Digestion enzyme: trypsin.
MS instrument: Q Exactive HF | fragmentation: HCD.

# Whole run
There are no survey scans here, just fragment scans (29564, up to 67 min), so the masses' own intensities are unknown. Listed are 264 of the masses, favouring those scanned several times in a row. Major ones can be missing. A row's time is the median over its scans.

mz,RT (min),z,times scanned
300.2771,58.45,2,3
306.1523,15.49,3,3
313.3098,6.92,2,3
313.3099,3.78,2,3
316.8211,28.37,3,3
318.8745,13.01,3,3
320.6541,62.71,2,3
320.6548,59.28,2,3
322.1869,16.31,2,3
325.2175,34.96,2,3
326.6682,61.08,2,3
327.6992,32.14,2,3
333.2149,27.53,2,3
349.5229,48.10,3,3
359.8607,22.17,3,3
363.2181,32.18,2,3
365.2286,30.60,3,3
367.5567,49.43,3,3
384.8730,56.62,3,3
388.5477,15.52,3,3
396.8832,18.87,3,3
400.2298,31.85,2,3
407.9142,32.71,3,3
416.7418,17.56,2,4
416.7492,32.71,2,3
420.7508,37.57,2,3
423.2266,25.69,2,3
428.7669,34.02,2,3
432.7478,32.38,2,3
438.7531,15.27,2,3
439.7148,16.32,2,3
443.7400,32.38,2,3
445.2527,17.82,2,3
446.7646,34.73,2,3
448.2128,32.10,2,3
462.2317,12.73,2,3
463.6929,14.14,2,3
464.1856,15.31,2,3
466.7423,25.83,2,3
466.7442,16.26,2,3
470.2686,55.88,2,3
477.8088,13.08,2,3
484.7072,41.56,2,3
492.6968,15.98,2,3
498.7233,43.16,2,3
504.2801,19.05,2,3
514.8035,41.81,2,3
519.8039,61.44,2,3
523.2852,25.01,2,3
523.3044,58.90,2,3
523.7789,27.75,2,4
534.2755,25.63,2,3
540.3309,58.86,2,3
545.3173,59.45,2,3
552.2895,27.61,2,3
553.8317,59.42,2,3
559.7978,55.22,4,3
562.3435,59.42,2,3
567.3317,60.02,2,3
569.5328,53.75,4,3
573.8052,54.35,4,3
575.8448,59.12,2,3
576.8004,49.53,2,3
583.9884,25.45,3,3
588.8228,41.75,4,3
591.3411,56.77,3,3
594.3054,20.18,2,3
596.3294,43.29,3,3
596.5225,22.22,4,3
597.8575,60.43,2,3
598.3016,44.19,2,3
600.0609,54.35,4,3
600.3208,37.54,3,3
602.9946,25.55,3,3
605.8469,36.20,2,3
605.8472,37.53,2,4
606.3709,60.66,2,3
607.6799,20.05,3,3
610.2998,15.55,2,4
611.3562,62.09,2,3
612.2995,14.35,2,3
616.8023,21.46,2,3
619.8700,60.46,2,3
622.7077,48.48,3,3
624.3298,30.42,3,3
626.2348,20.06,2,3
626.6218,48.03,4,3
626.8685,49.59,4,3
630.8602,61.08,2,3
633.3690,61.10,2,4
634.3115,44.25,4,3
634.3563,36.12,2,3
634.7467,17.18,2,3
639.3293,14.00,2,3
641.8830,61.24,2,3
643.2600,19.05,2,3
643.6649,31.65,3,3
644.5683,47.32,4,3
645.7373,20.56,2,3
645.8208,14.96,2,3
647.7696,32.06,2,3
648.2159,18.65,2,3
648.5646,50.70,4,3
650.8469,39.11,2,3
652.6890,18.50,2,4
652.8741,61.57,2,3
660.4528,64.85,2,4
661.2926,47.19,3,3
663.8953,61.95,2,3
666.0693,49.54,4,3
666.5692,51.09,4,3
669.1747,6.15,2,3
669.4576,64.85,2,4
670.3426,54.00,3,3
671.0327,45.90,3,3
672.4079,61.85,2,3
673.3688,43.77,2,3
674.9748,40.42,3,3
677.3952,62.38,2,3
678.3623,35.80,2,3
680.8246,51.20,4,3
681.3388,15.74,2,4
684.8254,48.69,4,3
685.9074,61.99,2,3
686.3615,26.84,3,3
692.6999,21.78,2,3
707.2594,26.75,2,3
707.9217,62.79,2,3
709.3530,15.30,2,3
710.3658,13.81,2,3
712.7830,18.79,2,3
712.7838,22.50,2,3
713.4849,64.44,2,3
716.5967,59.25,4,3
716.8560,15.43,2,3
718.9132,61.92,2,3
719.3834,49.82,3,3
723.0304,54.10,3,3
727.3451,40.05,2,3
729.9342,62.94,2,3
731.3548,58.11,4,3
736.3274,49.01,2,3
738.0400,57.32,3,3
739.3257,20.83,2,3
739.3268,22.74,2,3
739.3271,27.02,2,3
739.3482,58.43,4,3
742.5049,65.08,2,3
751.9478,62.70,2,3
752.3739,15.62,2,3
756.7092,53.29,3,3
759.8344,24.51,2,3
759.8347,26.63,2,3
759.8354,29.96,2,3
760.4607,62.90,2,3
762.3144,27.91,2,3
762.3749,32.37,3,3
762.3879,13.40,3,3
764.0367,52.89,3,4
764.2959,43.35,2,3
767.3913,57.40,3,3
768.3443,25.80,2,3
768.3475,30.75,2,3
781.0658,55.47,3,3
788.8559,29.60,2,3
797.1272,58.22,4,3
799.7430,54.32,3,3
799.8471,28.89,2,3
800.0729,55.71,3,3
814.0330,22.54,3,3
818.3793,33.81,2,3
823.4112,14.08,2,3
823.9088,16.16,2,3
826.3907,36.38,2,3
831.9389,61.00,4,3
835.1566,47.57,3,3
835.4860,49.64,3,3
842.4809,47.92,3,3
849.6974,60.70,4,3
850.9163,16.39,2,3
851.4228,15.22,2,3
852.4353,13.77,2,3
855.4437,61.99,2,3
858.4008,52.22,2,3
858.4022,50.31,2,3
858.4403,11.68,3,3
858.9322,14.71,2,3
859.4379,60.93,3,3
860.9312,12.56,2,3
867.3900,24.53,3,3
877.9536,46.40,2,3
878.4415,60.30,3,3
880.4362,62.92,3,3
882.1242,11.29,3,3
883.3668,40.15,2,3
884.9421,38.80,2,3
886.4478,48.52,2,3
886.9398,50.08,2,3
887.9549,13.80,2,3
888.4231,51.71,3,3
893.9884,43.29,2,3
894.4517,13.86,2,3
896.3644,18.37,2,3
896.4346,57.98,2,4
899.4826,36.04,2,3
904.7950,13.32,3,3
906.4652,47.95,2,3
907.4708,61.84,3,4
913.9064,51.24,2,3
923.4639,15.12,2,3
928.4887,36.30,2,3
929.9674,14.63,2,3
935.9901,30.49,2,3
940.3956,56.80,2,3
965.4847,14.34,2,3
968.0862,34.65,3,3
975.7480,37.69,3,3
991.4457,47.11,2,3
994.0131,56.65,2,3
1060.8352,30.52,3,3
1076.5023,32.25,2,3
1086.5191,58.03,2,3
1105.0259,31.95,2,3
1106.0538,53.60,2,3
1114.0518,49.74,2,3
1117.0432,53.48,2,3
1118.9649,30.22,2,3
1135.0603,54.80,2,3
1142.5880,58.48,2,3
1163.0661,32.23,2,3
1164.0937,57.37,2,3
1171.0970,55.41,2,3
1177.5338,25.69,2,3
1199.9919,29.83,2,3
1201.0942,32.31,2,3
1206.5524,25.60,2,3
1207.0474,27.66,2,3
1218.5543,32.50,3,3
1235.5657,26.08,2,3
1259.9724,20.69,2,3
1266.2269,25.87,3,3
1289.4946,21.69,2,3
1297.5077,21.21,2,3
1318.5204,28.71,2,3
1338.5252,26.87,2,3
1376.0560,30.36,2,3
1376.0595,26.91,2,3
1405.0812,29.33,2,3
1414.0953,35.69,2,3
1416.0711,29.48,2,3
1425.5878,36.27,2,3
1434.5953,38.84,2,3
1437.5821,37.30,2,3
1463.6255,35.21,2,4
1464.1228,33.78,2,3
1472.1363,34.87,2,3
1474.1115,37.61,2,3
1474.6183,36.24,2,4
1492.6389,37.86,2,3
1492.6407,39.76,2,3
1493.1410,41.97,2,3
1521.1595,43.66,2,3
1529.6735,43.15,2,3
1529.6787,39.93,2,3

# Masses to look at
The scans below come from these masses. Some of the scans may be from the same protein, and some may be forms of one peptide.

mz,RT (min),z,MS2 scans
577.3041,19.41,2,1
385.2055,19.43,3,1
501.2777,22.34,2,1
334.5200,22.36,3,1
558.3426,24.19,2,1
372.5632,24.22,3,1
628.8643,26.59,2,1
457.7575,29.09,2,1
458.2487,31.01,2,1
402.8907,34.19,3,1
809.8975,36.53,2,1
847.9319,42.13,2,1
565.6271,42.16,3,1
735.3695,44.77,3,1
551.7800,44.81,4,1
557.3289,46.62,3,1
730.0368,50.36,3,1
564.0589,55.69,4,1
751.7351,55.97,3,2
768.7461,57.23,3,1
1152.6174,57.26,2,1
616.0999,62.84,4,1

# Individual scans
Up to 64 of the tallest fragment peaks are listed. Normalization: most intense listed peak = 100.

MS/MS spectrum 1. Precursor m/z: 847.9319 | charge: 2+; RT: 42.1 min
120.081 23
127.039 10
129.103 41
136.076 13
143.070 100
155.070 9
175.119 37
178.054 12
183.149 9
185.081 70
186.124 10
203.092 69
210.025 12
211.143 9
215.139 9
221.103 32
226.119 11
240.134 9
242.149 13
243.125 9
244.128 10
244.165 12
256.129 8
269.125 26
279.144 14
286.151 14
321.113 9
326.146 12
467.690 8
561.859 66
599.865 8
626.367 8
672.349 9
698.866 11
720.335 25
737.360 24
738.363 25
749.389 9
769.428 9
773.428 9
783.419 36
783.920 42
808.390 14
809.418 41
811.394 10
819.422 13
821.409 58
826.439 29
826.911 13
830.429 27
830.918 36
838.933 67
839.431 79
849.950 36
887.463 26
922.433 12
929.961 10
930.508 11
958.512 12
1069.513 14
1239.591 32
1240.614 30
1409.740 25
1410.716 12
Rank 1: ERGIAVFNAPYSNTR [secure]
Identified fragments: 175.119 (y1+) | 737.360 (y6+) | 808.390 (y7+) | 922.433 (y8+) | 1069.513 (y9+) | 1239.591 (y11+) | 1409.740 (y13+) | 783.419 (y14++) | 286.151 (b2+) | 626.367 (b6+) | 773.428 (b7+) | 887.463 (b8+) | 958.512 (b9+) | 720.335 (y6-NH3+) | 269.125 (b2-NH3+) | 326.146 (b3-NH3+) | 838.933 (prec-H2O++) | 839.431 (prec-NH3++) | 242.149 (internal GIA) | 120.081 (imm(F)) | 136.076 (imm(Y)) | 783.920 (y14++ iso1)

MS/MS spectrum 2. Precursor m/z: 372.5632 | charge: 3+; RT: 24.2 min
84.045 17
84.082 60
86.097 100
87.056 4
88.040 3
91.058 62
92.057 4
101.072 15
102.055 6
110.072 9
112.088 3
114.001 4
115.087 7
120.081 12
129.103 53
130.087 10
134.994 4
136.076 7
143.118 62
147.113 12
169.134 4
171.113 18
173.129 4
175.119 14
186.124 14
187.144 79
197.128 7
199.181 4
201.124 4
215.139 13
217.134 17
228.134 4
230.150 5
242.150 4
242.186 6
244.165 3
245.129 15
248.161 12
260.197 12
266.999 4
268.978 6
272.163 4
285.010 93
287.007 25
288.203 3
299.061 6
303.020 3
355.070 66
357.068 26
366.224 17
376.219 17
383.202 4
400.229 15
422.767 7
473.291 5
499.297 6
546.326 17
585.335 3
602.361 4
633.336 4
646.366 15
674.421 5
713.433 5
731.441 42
Rank 1: AVTIGKGIGATK [secure]
Identified fragments: 147.113 (y1+) | 248.161 (y2+) | 376.219 (y4+) | 546.326 (y6+) | 674.421 (y7+) | 731.441 (y8+) | 366.224 (y8++) | 422.767 (y9++) | 473.291 (y10++) | 171.113 (b2+) | 272.163 (b3+) | 129.103 (y1-H2O+) | 130.087 (y1-NH3+) | 230.150 (y2-H2O+) | 713.433 (y8-H2O+) | 143.118 (a2+) | 244.165 (a3+) | 228.134 (internal GIG) | 242.150 (internal IGA) | 84.082 (imm(K-NH3)) | 86.097 (imm(L/I))

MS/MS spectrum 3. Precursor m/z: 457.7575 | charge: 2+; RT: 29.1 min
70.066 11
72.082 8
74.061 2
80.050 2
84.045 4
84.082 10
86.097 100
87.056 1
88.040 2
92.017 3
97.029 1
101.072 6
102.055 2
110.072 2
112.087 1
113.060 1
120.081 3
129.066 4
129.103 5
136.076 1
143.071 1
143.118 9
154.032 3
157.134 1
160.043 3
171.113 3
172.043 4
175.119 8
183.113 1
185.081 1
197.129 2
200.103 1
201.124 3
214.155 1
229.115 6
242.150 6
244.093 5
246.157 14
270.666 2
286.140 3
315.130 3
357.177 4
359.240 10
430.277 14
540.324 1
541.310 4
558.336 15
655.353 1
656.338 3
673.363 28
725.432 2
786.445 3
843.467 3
Rank 1: AGLDQAIAR [secure]
Identified fragments: 175.119 (y1+) | 246.157 (y2+) | 359.240 (y3+) | 430.277 (y4+) | 558.336 (y5+) | 673.363 (y6+) | 786.445 (y7+) | 843.467 (y8+) | 129.066 (b2+) | 242.150 (b3+) | 357.177 (b4+) | 541.310 (y5-NH3+) | 655.353 (y6-H2O+) | 656.338 (y6-NH3+) | 101.072 (a2+) | 214.155 (a3+) | 143.118 (internal GL-CO) | 171.113 (internal GL) | 200.103 (internal QA) | 244.093 (internal DQ) | 286.140 (internal GLD) | 315.130 (internal DQA) | 84.045 (imm(Q-NH3)) | 86.097 (imm(L/I)) | 88.040 (imm(D)) | 112.087 (imm(R-NH3))

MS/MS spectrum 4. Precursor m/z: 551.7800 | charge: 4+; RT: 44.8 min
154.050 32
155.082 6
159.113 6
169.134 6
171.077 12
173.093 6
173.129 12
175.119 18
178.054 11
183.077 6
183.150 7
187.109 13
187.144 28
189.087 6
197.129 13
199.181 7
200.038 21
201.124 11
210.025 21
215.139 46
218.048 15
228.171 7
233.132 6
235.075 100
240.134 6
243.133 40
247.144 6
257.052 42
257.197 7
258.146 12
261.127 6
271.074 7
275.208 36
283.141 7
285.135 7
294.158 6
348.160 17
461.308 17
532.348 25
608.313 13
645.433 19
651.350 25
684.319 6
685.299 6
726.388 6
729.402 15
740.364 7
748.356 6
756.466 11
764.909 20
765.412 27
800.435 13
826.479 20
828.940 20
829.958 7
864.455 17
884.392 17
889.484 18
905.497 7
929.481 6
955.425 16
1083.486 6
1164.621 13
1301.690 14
Rank 1: SM[+15.9949]IEAGAAGVHFEDQLASVKK [secure]
Identified fragments: 275.208 (y2+) | 461.308 (y4+) | 532.348 (y5+) | 645.433 (y6+) | 1164.621 (y10+) | 1301.690 (y11+) | 651.350 (y11++) | 729.402 (y13++) | 764.909 (y14++) | 800.435 (y15++) | 828.940 (y16++) | 864.455 (y17++) | 235.075 (b2+) | 348.160 (b3+) | 257.197 (y2-H2O+) | 756.466 (y7-NH3+) | 171.077 (b2-CH4SO+) | 740.364 (b9-CH4SO+) | 240.134 (internal ASV-H2O) | 258.146 (internal ASV) | 294.158 (internal GVH) | 765.412 (y14++ iso1)

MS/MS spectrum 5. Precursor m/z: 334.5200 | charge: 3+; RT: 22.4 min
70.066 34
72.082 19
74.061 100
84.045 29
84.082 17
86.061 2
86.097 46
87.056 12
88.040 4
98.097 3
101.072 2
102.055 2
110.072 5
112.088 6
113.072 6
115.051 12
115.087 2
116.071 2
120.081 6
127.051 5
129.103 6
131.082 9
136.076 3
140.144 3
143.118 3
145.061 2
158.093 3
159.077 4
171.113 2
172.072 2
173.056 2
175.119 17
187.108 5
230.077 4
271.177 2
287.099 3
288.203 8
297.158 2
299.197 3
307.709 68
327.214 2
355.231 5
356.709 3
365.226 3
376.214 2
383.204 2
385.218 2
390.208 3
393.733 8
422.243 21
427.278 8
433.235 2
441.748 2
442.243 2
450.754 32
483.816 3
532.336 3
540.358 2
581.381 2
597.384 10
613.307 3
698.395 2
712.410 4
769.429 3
Rank 1: TGGGDGLRLR [secure]
Identified fragments: 175.119 (y1+) | 288.203 (y2+) | 307.709 (y5++) | 365.226 (y6++) | 393.733 (y7++) | 422.243 (y8++) | 450.754 (y9++) | 159.077 (b2+) | 158.093 (y1-NH3+) | 271.177 (y2-NH3+) | 427.278 (y3-NH3+) | 540.358 (y4-NH3+) | 597.384 (y5-NH3+) | 299.197 (y5-NH3++) | 712.410 (y6-NH3+) | 356.709 (y6-NH3++) | 769.429 (y7-NH3+) | 385.218 (y7-NH3++) | 441.748 (y9-H2O++) | 442.243 (y9-NH3++) | 74.061 (a1+) | 131.082 (a2+) | 87.056 (internal GG-CO) | 115.051 (internal GG) | 143.118 (internal GL-CO) | 145.061 (internal GD-CO) | 171.113 (internal GL) | 172.072 (internal GGG) | 173.056 (internal GD) | 230.077 (internal GGD) | 287.099 (internal GGGD) | 327.214 (internal GLR) | 86.097 (imm(L/I)) | 88.040 (imm(D)) | 112.088 (imm(R-NH3))

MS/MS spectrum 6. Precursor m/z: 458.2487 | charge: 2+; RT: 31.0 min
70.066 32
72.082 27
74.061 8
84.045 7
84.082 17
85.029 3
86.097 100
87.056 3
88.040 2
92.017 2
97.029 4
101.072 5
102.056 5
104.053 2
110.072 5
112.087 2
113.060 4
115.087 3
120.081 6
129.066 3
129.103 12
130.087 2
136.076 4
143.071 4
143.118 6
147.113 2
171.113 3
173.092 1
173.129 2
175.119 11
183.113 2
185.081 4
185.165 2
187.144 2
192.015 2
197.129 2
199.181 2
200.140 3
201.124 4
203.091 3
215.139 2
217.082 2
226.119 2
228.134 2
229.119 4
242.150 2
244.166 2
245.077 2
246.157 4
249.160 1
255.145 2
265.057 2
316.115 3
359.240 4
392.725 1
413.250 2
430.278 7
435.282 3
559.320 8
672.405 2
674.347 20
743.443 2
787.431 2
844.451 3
Relative to scan 3, this peptide measures about 0.98 Da heavier. The peaks in common include that scan's b2+, b3+, y1+, y2+, y3+ and y4+. Moved by the same mass: scan 3's y5+ to 559.320, y6+ to 674.347, y7+ to 787.431, y8+ to 844.451.
Rank 1: AGLDQ[+0.9840]AIAR [secure]
Identified fragments: 175.119 (y1+) | 246.157 (y2+) | 359.240 (y3+) | 430.278 (y4+) | 559.320 (y5+) | 674.347 (y6+) | 787.431 (y7+) | 844.451 (y8+) | 129.066 (b2+) | 242.150 (b3+) | 413.250 (y4-NH3+) | 101.072 (a2+) | 143.118 (internal GL-CO) | 171.113 (internal GL) | 201.124 (internal LD-CO) | 217.082 (internal DQ[+0.9840]-CO) | 229.119 (internal LD) | 245.077 (internal DQ[+0.9840]) | 316.115 (internal DQ[+0.9840]A) | 86.097 (imm(L/I)) | 88.040 (imm(D)) | 112.087 (imm(R-NH3))

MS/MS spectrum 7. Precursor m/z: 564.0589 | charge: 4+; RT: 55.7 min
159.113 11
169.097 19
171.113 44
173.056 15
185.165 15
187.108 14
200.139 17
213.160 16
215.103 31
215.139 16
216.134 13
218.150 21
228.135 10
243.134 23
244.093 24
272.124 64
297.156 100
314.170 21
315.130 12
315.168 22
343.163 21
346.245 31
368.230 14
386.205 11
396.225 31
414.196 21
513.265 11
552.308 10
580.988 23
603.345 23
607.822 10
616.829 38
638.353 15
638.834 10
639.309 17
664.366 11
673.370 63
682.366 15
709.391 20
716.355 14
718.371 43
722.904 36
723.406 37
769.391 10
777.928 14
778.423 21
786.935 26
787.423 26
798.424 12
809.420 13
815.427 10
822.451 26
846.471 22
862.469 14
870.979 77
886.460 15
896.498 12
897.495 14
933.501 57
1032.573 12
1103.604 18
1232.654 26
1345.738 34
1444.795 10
Rank 1: AVVDGAPAQVLEAVSKDAADKAK [secure]
Identified fragments: 218.150 (y2+) | 346.245 (y3+) | 603.345 (y6+) | 718.371 (y7+) | 846.471 (y8+) | 933.501 (y9+) | 1032.573 (y10+) | 1103.604 (y11+) | 552.308 (y11++) | 1232.654 (y12+) | 616.829 (y12++) | 1345.738 (y13+) | 673.370 (y13++) | 1444.795 (y14+) | 722.904 (y14++) | 786.935 (y15++) | 822.451 (y16++) | 870.979 (y17++) | 580.988 (y17+++) | 171.113 (b2+) | 513.265 (b6+) | 809.420 (b9+) | 200.139 (y2-H2O+) | 607.822 (y12-H2O++) | 664.366 (y13-H2O++) | 777.928 (y15-H2O++) | 778.423 (y15-NH3++) | 862.469 (y17-NH3++) | 897.495 (y18-H2O++) | 159.113 (internal VS-CO) | 169.097 (internal AP) | 173.056 (internal DG) | 185.165 (internal VL-CO) | 187.108 (internal VS) | 213.160 (internal VL) | 215.103 (internal VD) | 215.139 (internal LE-CO) | 216.134 (internal SK) | 228.135 (internal QV) | 243.134 (internal LE) | 244.093 (internal DGA) | 272.124 (internal VDG) | 297.156 (internal PAQ) | 314.170 (internal VVD) | 315.168 (internal KDA) | 343.163 (internal VDGA) | 386.205 (internal KDAA) | 396.225 (internal PAQV) | 638.353 (internal PAQVLE) | 723.406 (y14++ iso1)

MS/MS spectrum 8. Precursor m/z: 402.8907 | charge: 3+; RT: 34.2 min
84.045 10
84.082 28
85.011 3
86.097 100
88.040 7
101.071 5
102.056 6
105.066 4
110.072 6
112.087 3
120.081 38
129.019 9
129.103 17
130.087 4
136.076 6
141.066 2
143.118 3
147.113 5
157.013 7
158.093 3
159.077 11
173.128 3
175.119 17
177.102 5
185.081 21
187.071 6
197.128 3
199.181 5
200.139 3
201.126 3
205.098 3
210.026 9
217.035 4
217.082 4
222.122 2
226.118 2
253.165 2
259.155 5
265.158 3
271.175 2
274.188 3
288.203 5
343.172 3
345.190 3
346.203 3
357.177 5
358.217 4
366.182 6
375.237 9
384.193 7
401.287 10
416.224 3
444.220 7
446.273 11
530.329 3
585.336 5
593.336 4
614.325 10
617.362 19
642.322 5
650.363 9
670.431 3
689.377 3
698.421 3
Rank 1: ARDTIGFATVR [secure]
Identified fragments: 175.119 (y1+) | 274.188 (y2+) | 375.237 (y3+) | 446.273 (y4+) | 593.336 (y5+) | 650.363 (y6+) | 343.172 (b3+) | 444.220 (b4+) | 614.325 (b6+) | 158.093 (y1-NH3+) | 416.224 (a4+) | 177.102 (internal GF-CO) | 205.098 (internal GF) | 217.082 (internal DT) | 86.097 (imm(L/I)) | 88.040 (imm(D)) | 112.087 (imm(R-NH3)) | 120.081 (imm(F))

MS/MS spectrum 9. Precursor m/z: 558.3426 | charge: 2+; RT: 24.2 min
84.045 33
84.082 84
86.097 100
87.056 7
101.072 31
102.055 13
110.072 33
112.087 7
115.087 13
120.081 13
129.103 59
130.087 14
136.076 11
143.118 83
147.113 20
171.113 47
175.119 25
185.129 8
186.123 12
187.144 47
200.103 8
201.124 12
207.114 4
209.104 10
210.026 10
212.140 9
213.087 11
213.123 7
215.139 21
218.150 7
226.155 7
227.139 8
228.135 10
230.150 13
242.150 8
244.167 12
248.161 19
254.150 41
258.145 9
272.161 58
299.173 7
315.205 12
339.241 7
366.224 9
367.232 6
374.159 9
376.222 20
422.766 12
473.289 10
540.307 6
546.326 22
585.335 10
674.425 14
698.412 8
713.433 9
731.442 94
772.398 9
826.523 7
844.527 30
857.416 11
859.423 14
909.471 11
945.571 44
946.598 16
Same neutral mass as scan 2, at another charge and at about the same time. The peaks in common include that scan's y2+, y4+, y6+, y7+, y8+, y8++, y9++ and y10++.
Rank 1: AVTIGKGIGATK [secure]
Identified fragments: 147.113 (y1+) | 248.161 (y2+) | 376.222 (y4+) | 546.326 (y6+) | 674.425 (y7+) | 731.442 (y8+) | 366.224 (y8++) | 844.527 (y9+) | 422.766 (y9++) | 945.571 (y10+) | 473.289 (y10++) | 171.113 (b2+) | 272.161 (b3+) | 129.103 (y1-H2O+) | 130.087 (y1-NH3+) | 230.150 (y2-H2O+) | 713.433 (y8-H2O+) | 826.523 (y9-H2O+) | 254.150 (b3-H2O+) | 367.232 (b4-H2O+) | 143.118 (a2+) | 244.167 (a3+) | 186.123 (internal GK) | 187.144 (internal TI-CO) | 201.124 (internal VT) | 215.139 (internal TI) | 228.135 (internal GIG) | 242.150 (internal IGA) | 299.173 (internal GIGA) | 84.082 (imm(K-NH3)) | 86.097 (imm(L/I))

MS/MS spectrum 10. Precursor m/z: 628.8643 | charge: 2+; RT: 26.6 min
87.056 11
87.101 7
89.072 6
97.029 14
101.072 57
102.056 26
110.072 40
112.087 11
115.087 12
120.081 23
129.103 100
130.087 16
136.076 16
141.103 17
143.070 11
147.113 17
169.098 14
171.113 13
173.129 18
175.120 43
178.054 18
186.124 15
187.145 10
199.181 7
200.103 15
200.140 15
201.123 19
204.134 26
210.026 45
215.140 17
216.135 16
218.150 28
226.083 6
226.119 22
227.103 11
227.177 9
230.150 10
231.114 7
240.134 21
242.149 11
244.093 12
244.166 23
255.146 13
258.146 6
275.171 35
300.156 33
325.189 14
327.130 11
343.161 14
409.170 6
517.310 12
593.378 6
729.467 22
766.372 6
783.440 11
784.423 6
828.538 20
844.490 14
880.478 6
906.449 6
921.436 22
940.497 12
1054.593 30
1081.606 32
Rank 1: LGELK[+57.0215]DQVVAK [outside chance]
Identified fragments: 147.113 (y1+) | 218.150 (y2+) | 844.490 (y7+) | 171.113 (b2+) | 300.156 (b3+) | 129.103 (y1-H2O+) | 130.087 (y1-NH3+) | 200.140 (y2-H2O+) | 201.123 (y2-NH3+) | 101.072 (imm(Q)) | 102.056 (imm(E))

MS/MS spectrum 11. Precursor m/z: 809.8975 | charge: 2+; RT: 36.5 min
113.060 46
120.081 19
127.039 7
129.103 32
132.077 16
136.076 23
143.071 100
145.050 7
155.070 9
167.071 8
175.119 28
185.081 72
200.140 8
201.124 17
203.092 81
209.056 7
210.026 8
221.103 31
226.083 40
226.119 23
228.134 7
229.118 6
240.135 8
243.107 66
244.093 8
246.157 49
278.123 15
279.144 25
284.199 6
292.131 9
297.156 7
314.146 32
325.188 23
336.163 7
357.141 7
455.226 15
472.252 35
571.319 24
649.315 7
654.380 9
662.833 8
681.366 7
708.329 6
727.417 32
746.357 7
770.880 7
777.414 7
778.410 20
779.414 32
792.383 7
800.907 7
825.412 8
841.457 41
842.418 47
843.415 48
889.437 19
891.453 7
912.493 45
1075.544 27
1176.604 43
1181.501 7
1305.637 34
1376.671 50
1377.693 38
Rank 1: NQAETYANGVVPEAR [secure]
Identified fragments: 175.119 (y1+) | 246.157 (y2+) | 472.252 (y4+) | 571.319 (y5+) | 727.417 (y7+) | 841.457 (y8+) | 912.493 (y9+) | 1075.544 (y10+) | 1176.604 (y11+) | 1305.637 (y12+) | 1376.671 (y13+) | 243.107 (b2+) | 314.146 (b3+) | 455.226 (y4-NH3+) | 226.083 (b2-NH3+) | 136.076 (imm(Y))

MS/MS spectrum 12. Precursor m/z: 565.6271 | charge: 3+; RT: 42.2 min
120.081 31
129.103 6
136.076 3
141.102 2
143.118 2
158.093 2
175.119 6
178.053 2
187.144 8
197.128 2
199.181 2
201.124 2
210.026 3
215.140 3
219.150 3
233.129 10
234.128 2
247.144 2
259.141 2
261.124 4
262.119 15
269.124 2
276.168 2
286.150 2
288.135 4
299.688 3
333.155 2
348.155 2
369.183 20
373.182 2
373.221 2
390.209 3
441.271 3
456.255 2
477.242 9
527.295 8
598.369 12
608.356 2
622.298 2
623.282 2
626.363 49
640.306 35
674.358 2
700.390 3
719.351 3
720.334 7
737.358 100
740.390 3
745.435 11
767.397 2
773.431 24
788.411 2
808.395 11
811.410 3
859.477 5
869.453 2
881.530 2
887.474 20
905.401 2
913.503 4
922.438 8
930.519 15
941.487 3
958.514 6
Same neutral mass as scan 1, in a different charge state and at about the same time. Recurring here: scan 1's b6+, b7+, b8+, b9+, y1+, y6+, y7+ and y8+.
Rank 1: ERGIAVFNAPYSNTR [secure]
Identified fragments: 175.119 (y1+) | 276.168 (y2+) | 390.209 (y3+) | 477.242 (y4+) | 640.306 (y5+) | 737.358 (y6+) | 369.183 (y6++) | 808.395 (y7+) | 922.438 (y8+) | 286.150 (b2+) | 456.255 (b4+) | 527.295 (b5+) | 626.363 (b6+) | 773.431 (b7+) | 887.474 (b8+) | 958.514 (b9+) | 158.093 (y1-NH3+) | 259.141 (y2-NH3+) | 373.182 (y3-NH3+) | 622.298 (y5-H2O+) | 623.282 (y5-NH3+) | 719.351 (y6-H2O+) | 720.334 (y6-NH3+) | 269.124 (b2-NH3+) | 608.356 (b6-H2O+) | 941.487 (b9-NH3+) | 598.369 (a6+) | 745.435 (a7+) | 859.477 (a8+) | 930.519 (a9+) | 219.150 (internal VF-CO) | 233.129 (internal PY-CO) | 247.144 (internal VF) | 261.124 (internal PY) | 262.119 (internal FN) | 333.155 (internal FNA) | 348.155 (internal PYS) | 120.081 (imm(F)) | 136.076 (imm(Y))

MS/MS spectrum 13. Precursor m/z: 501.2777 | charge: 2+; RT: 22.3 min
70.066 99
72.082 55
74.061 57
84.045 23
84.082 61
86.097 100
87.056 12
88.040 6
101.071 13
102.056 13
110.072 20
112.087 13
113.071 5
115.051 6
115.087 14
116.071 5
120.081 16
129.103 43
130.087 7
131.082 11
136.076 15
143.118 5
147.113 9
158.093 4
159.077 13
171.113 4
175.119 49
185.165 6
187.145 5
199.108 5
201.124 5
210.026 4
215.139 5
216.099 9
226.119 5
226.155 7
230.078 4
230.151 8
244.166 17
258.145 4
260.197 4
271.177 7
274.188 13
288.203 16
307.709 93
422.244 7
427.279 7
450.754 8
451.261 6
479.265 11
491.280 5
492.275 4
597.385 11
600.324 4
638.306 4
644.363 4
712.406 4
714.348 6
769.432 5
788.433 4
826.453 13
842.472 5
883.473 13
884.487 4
Same neutral mass as scan 5, in a different charge state and at about the same time. Shared peaks include that scan's b2+, y1+, y2+, y5++, y8++ and y9++.
Rank 1: TGGGDGLRLR [secure]
Identified fragments: 175.119 (y1+) | 288.203 (y2+) | 307.709 (y5++) | 422.244 (y8++) | 450.754 (y9++) | 159.077 (b2+) | 216.099 (b3+) | 714.348 (b8+) | 158.093 (y1-NH3+) | 271.177 (y2-NH3+) | 427.279 (y3-NH3+) | 597.385 (y5-NH3+) | 712.406 (y6-NH3+) | 769.432 (y7-NH3+) | 826.453 (y8-NH3+) | 883.473 (y9-NH3+) | 74.061 (a1+) | 131.082 (a2+) | 492.275 (prec-H2O++) | 87.056 (internal GG-CO) | 115.051 (internal GG) | 143.118 (internal GL-CO) | 171.113 (internal GL) | 230.078 (internal GGD) | 86.097 (imm(L/I)) | 88.040 (imm(D)) | 112.087 (imm(R-NH3))

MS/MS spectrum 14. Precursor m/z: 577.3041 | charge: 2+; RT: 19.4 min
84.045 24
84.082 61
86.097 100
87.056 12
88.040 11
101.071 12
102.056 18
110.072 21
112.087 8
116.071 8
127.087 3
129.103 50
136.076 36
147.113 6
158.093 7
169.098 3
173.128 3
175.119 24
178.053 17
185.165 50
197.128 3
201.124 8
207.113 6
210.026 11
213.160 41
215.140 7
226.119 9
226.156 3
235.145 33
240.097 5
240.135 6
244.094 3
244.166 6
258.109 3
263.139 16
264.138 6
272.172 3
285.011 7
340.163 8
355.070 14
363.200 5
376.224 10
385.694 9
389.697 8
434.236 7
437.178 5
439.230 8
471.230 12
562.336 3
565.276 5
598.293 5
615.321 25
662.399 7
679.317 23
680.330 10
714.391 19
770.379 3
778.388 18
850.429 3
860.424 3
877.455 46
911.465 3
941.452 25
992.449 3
Rank 1: LVYVNKM[+15.9949]DR [secure]
Identified fragments: 175.119 (y1+) | 437.178 (y3+) | 565.276 (y4+) | 679.317 (y5+) | 340.163 (y5++) | 778.388 (y6+) | 389.697 (y6++) | 941.452 (y7+) | 471.230 (y7++) | 213.160 (b2+) | 376.224 (b3+) | 158.093 (y1-NH3+) | 615.321 (y5-CH4SO+) | 714.391 (y6-CH4SO+) | 877.455 (y7-CH4SO+) | 439.230 (y7-CH4SO++) | 185.165 (a2+) | 84.082 (imm(K-NH3)) | 86.097 (imm(L/I)) | 87.056 (imm(N)) | 88.040 (imm(D)) | 112.087 (imm(R-NH3)) | 136.076 (imm(Y))

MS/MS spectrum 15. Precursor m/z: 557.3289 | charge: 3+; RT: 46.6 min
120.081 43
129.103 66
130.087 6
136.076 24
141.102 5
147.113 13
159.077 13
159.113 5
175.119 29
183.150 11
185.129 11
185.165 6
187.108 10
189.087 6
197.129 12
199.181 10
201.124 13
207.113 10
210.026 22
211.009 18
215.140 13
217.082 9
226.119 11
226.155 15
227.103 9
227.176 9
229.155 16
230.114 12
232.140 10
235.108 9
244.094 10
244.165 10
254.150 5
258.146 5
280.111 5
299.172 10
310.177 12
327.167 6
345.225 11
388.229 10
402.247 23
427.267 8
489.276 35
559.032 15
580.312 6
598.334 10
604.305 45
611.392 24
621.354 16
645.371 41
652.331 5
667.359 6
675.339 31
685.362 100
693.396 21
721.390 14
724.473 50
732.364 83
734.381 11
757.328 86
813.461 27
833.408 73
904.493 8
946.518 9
Rank 1: LANKIALITGADSGIGR [probable]
Identified fragments: 175.119 (y1+) | 232.140 (y2+) | 345.225 (y3+) | 402.247 (y4+) | 489.276 (y5+) | 604.305 (y6+) | 675.339 (y7+) | 732.364 (y8+) | 833.408 (y9+) | 185.129 (b2+) | 299.172 (b3+) | 427.267 (b4+) | 611.392 (b6+) | 724.473 (b7+) | 230.114 (internal TGA) | 244.094 (internal GAD) | 258.146 (internal SGI)

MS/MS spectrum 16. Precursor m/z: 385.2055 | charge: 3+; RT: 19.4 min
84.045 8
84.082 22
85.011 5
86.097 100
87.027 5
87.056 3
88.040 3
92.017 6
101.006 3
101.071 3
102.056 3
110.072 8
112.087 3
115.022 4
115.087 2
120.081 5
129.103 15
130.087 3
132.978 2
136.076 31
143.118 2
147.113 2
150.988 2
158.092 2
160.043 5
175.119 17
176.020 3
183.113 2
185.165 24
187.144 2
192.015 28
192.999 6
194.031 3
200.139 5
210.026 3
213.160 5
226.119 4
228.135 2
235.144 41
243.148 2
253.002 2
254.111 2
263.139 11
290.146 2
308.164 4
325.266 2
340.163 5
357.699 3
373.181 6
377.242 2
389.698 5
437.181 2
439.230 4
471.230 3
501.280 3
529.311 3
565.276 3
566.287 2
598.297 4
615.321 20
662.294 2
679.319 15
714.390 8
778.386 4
Same neutral mass as scan 14, in a different charge state and at about the same time. Shared peaks include scan 14's y1+, y3+, y4+, y5+, y5++, y6+, y6++ and y7++.
Rank 1: LVYVNKM[+15.9949]DR [secure]
Identified fragments: 175.119 (y1+) | 290.146 (y2+) | 437.181 (y3+) | 565.276 (y4+) | 679.319 (y5+) | 340.163 (y5++) | 778.386 (y6+) | 389.698 (y6++) | 471.230 (y7++) | 213.160 (b2+) | 158.092 (y1-NH3+) | 373.181 (y3-CH4SO+) | 501.280 (y4-CH4SO+) | 615.321 (y5-CH4SO+) | 662.294 (y5-NH3+) | 308.164 (y5-CH4SO++) | 714.390 (y6-CH4SO+) | 357.699 (y6-CH4SO++) | 439.230 (y7-CH4SO++) | 185.165 (a2+) | 235.144 (internal VY-CO) | 243.148 (internal NK) | 263.139 (internal VY) | 84.082 (imm(K-NH3)) | 86.097 (imm(L/I)) | 87.056 (imm(N)) | 88.040 (imm(D)) | 112.087 (imm(R-NH3)) | 136.076 (imm(Y))

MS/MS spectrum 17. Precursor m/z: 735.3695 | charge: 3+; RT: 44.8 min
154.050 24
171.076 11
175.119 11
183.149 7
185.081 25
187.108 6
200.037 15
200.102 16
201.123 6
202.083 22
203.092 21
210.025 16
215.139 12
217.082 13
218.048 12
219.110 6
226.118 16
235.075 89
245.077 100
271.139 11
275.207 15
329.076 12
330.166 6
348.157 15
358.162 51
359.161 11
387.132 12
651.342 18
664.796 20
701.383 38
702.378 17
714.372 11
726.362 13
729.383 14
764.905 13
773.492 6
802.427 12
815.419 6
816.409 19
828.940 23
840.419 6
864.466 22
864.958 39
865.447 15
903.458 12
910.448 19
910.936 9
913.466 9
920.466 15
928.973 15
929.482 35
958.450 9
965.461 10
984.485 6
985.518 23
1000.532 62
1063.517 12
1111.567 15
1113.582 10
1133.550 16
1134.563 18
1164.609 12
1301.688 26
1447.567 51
The same neutral mass as scan 4, in a different charge state and at about the same time. The peaks in common include scan 4's b3+, y2+, y10+, y11+, y11++, y14++, y16++ and y17++.
Rank 1: SM[+15.9949]IEAGAAGVHFEDQLASVKK [secure]
Identified fragments: 275.207 (y2+) | 773.492 (y7+) | 1164.609 (y10+) | 1301.688 (y11+) | 651.342 (y11++) | 729.383 (y13++) | 764.905 (y14++) | 828.940 (y16++) | 864.466 (y17++) | 928.973 (y18++) | 985.518 (y19++) | 235.075 (b2+) | 348.157 (b3+) | 965.461 (b19++) | 1000.532 (y9-NH3+) | 920.466 (y18-NH3++) | 171.076 (b2-CH4SO+) | 200.102 (internal AGA) | 271.139 (internal AGAA)

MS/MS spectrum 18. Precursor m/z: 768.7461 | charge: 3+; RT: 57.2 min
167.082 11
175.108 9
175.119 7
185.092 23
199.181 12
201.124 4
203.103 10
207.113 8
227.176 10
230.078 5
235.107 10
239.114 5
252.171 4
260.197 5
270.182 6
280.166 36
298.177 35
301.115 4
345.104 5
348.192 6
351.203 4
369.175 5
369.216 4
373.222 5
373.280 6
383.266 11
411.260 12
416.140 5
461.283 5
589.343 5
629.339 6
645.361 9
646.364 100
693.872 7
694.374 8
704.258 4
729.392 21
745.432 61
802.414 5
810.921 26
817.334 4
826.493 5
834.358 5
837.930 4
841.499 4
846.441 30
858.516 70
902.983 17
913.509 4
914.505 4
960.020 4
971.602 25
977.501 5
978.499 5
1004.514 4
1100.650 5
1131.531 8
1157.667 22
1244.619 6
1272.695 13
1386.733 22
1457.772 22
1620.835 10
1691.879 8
Rank 1: TTPSIIAYANDGEILVGQSAKR [secure]
Identified fragments: 175.119 (y1+) | 461.283 (y4+) | 589.343 (y5+) | 646.364 (y6+) | 745.432 (y7+) | 373.222 (y7++) | 858.516 (y8+) | 971.602 (y9+) | 1100.650 (y10+) | 1157.667 (y11+) | 1272.695 (y12+) | 1386.733 (y13+) | 693.872 (y13++) | 1457.772 (y14+) | 729.392 (y14++) | 1620.835 (y15+) | 810.921 (y15++) | 1691.879 (y16+) | 846.441 (y16++) | 902.983 (y17++) | 203.103 (b2+) | 629.339 (y6-NH3+) | 802.414 (y15-NH3++) | 837.930 (y16-NH3++) | 185.092 (b2-H2O+) | 369.175 (b4-H2O+) | 175.108 (a2+) | 199.181 (internal II-CO) | 201.124 (internal SI) | 207.113 (internal AY-CO) | 227.176 (internal II) | 230.078 (internal ND) | 235.107 (internal AY) | 270.182 (internal LVG) | 280.166 (internal PSI-H2O) | 298.177 (internal PSI) | 301.115 (internal AND) | 348.192 (internal IAY) | 383.266 (internal ILVG) | 411.260 (internal PSII) | 416.140 (internal NDGE) | 645.361 (internal PSIIAY) | 694.374 (y13++ iso1)

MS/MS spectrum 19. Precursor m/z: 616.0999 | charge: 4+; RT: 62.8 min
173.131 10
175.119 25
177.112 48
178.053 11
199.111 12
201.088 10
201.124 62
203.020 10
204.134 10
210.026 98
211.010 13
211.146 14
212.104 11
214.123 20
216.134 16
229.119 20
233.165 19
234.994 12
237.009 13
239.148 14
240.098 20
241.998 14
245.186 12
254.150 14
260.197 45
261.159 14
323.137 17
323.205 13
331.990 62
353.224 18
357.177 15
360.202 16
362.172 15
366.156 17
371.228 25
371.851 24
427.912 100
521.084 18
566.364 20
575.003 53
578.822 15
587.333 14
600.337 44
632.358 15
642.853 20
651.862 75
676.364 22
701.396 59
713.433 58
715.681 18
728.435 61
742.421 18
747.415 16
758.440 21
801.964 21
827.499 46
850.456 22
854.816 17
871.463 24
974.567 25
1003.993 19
Rank 1: ISKFLAEASLVEQAFVKNPEIK [probable]
Identified fragments: 260.197 (y2+) | 600.337 (y5+) | 728.435 (y6+) | 827.499 (y7+) | 974.567 (y8+) | 587.333 (y10++) | 651.862 (y11++) | 701.396 (y12++) | 201.124 (b2+) | 371.228 (y3-H2O+) | 578.822 (y10-NH3++) | 642.853 (y11-H2O++) | 173.131 (a2+) | 357.177 (internal VEQ)

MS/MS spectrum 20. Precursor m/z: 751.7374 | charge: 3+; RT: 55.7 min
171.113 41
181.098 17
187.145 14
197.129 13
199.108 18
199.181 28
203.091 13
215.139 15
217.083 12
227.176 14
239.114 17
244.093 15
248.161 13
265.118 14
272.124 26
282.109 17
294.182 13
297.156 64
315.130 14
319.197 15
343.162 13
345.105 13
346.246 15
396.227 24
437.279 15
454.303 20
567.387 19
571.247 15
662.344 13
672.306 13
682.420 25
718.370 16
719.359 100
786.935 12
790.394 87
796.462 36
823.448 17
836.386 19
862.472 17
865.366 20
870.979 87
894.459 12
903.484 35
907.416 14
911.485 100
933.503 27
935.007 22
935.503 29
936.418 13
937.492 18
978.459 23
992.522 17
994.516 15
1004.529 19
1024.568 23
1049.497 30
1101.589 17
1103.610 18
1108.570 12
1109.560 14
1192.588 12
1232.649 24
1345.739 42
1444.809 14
The same neutral mass as scan 7, in a different charge state and at about the same time. Shared peaks include scan 7's y7+, y9+, y11+, y12+, y13+, y14+, y15++ and y17++.
Rank 1: AVVDGAPAQVLEAVSKDAADKAK [secure]
Identified fragments: 346.246 (y3+) | 718.370 (y7+) | 933.503 (y9+) | 1103.610 (y11+) | 1232.649 (y12+) | 1345.739 (y13+) | 1444.809 (y14+) | 786.935 (y15++) | 870.979 (y17++) | 935.007 (y19++) | 992.522 (y20++) | 171.113 (b2+) | 862.472 (y17-NH3++) | 244.093 (internal DGA) | 272.124 (internal VDG) | 297.156 (internal PAQ) | 343.162 (internal VDGA) | 396.227 (internal PAQV) | 935.503 (y19++ iso1)

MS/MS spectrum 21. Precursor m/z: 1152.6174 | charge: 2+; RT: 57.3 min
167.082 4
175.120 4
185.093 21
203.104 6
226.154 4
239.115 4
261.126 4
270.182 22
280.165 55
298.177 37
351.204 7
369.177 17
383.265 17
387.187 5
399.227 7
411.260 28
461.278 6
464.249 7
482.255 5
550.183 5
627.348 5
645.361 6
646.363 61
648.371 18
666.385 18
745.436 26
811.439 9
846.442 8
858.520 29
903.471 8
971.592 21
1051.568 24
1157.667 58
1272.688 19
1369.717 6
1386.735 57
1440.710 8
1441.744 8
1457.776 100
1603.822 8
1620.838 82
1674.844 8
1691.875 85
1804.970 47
Same neutral mass as scan 18, at another charge and at about the same time. Recurring here: scan 18's y9+, y11+, y12+, y13+, y14+, y15+, y16+ and y16++.
Rank 1: TTPSIIAYANDGEILVGQSAKR [secure]
Identified fragments: 175.120 (y1+) | 461.278 (y4+) | 646.363 (y6+) | 745.436 (y7+) | 858.520 (y8+) | 971.592 (y9+) | 1157.667 (y11+) | 1272.688 (y12+) | 1386.735 (y13+) | 1457.776 (y14+) | 1620.838 (y15+) | 1691.875 (y16+) | 846.442 (y16++) | 1804.970 (y17+) | 1051.568 (y20++) | 203.104 (b2+) | 387.187 (b4+) | 1369.717 (y13-NH3+) | 1603.822 (y15-NH3+) | 1674.844 (y16-NH3+) | 185.093 (b2-H2O+) | 369.177 (b4-H2O+) | 482.255 (b5-H2O+) | 666.385 (b7-H2O+) | 270.182 (internal LVG) | 280.165 (internal PSI-H2O) | 298.177 (internal PSI) | 383.265 (internal ILVG) | 399.227 (internal TPSI) | 411.260 (internal PSII) | 645.361 (internal PSIIAY)

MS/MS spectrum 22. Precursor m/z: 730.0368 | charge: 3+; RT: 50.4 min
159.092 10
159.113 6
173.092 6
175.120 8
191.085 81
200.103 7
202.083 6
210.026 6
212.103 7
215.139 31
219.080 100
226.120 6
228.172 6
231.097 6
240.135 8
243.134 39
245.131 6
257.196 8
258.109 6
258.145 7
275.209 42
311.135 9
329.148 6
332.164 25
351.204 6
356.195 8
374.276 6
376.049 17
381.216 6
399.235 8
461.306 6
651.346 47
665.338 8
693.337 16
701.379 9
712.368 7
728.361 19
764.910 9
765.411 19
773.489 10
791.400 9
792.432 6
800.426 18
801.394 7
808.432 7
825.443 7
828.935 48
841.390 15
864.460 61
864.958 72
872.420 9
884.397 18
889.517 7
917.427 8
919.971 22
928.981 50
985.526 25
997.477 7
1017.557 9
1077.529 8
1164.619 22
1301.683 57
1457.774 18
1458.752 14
Compared with scan 17, the neutral mass is about 16.00 Da lighter. The peaks in common include that scan's y10+, y11+, y11++, y14++, y16++, y17++, y18++ and y19++. Moved by the same mass: scan 17's b2+ to 219.080, b3+ to 332.164.
Rank 1: SMIEAGAAGVHFEDQLASVKK [secure]
Identified fragments: 275.209 (y2+) | 374.276 (y3+) | 461.306 (y4+) | 773.489 (y7+) | 1017.557 (y9+) | 1164.619 (y10+) | 1301.683 (y11+) | 651.346 (y11++) | 1457.774 (y13+) | 764.910 (y14++) | 800.426 (y15++) | 828.935 (y16++) | 864.460 (y17++) | 928.981 (y18++) | 985.526 (y19++) | 219.080 (b2+) | 332.164 (b3+) | 257.196 (y2-H2O+) | 919.971 (y18-H2O++) | 191.085 (a2+) | 200.103 (internal AGA) | 215.139 (internal IE-CO) | 228.172 (internal VK) | 240.135 (internal ASV-H2O) | 243.134 (internal IE) | 245.131 (internal MI) | 258.109 (internal EAG) | 258.145 (internal ASV) | 329.148 (internal EAGA) | 864.958 (y17++ iso1)

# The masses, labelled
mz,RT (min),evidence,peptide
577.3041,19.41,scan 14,LVYVNKM[+15.9949]DR
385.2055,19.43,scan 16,LVYVNKM[+15.9949]DR
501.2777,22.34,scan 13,TGGGDGLRLR
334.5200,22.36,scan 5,TGGGDGLRLR
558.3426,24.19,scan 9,AVTIGKGIGATK
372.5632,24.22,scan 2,AVTIGKGIGATK
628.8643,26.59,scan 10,LGELK[+57.0215]DQVVAK (only a guess)
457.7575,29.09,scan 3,AGLDQAIAR
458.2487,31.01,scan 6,AGLDQ[+0.9840]AIAR
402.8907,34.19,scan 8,ARDTIGFATVR
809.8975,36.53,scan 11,NQAETYANGVVPEAR
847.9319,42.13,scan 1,ERGIAVFNAPYSNTR
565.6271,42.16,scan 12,ERGIAVFNAPYSNTR
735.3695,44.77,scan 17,SM[+15.9949]IEAGAAGVHFEDQLASVKK
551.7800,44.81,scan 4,SM[+15.9949]IEAGAAGVHFEDQLASVKK
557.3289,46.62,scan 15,LANKIALITGADSGIGR
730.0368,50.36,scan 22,SMIEAGAAGVHFEDQLASVKK
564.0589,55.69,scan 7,AVVDGAPAQVLEAVSKDAADKAK
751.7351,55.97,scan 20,AVVDGAPAQVLEAVSKDAADKAK
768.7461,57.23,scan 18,TTPSIIAYANDGEILVGQSAKR
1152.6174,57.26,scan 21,TTPSIIAYANDGEILVGQSAKR
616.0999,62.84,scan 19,ISKFLAEASLVEQAFVKNPEIK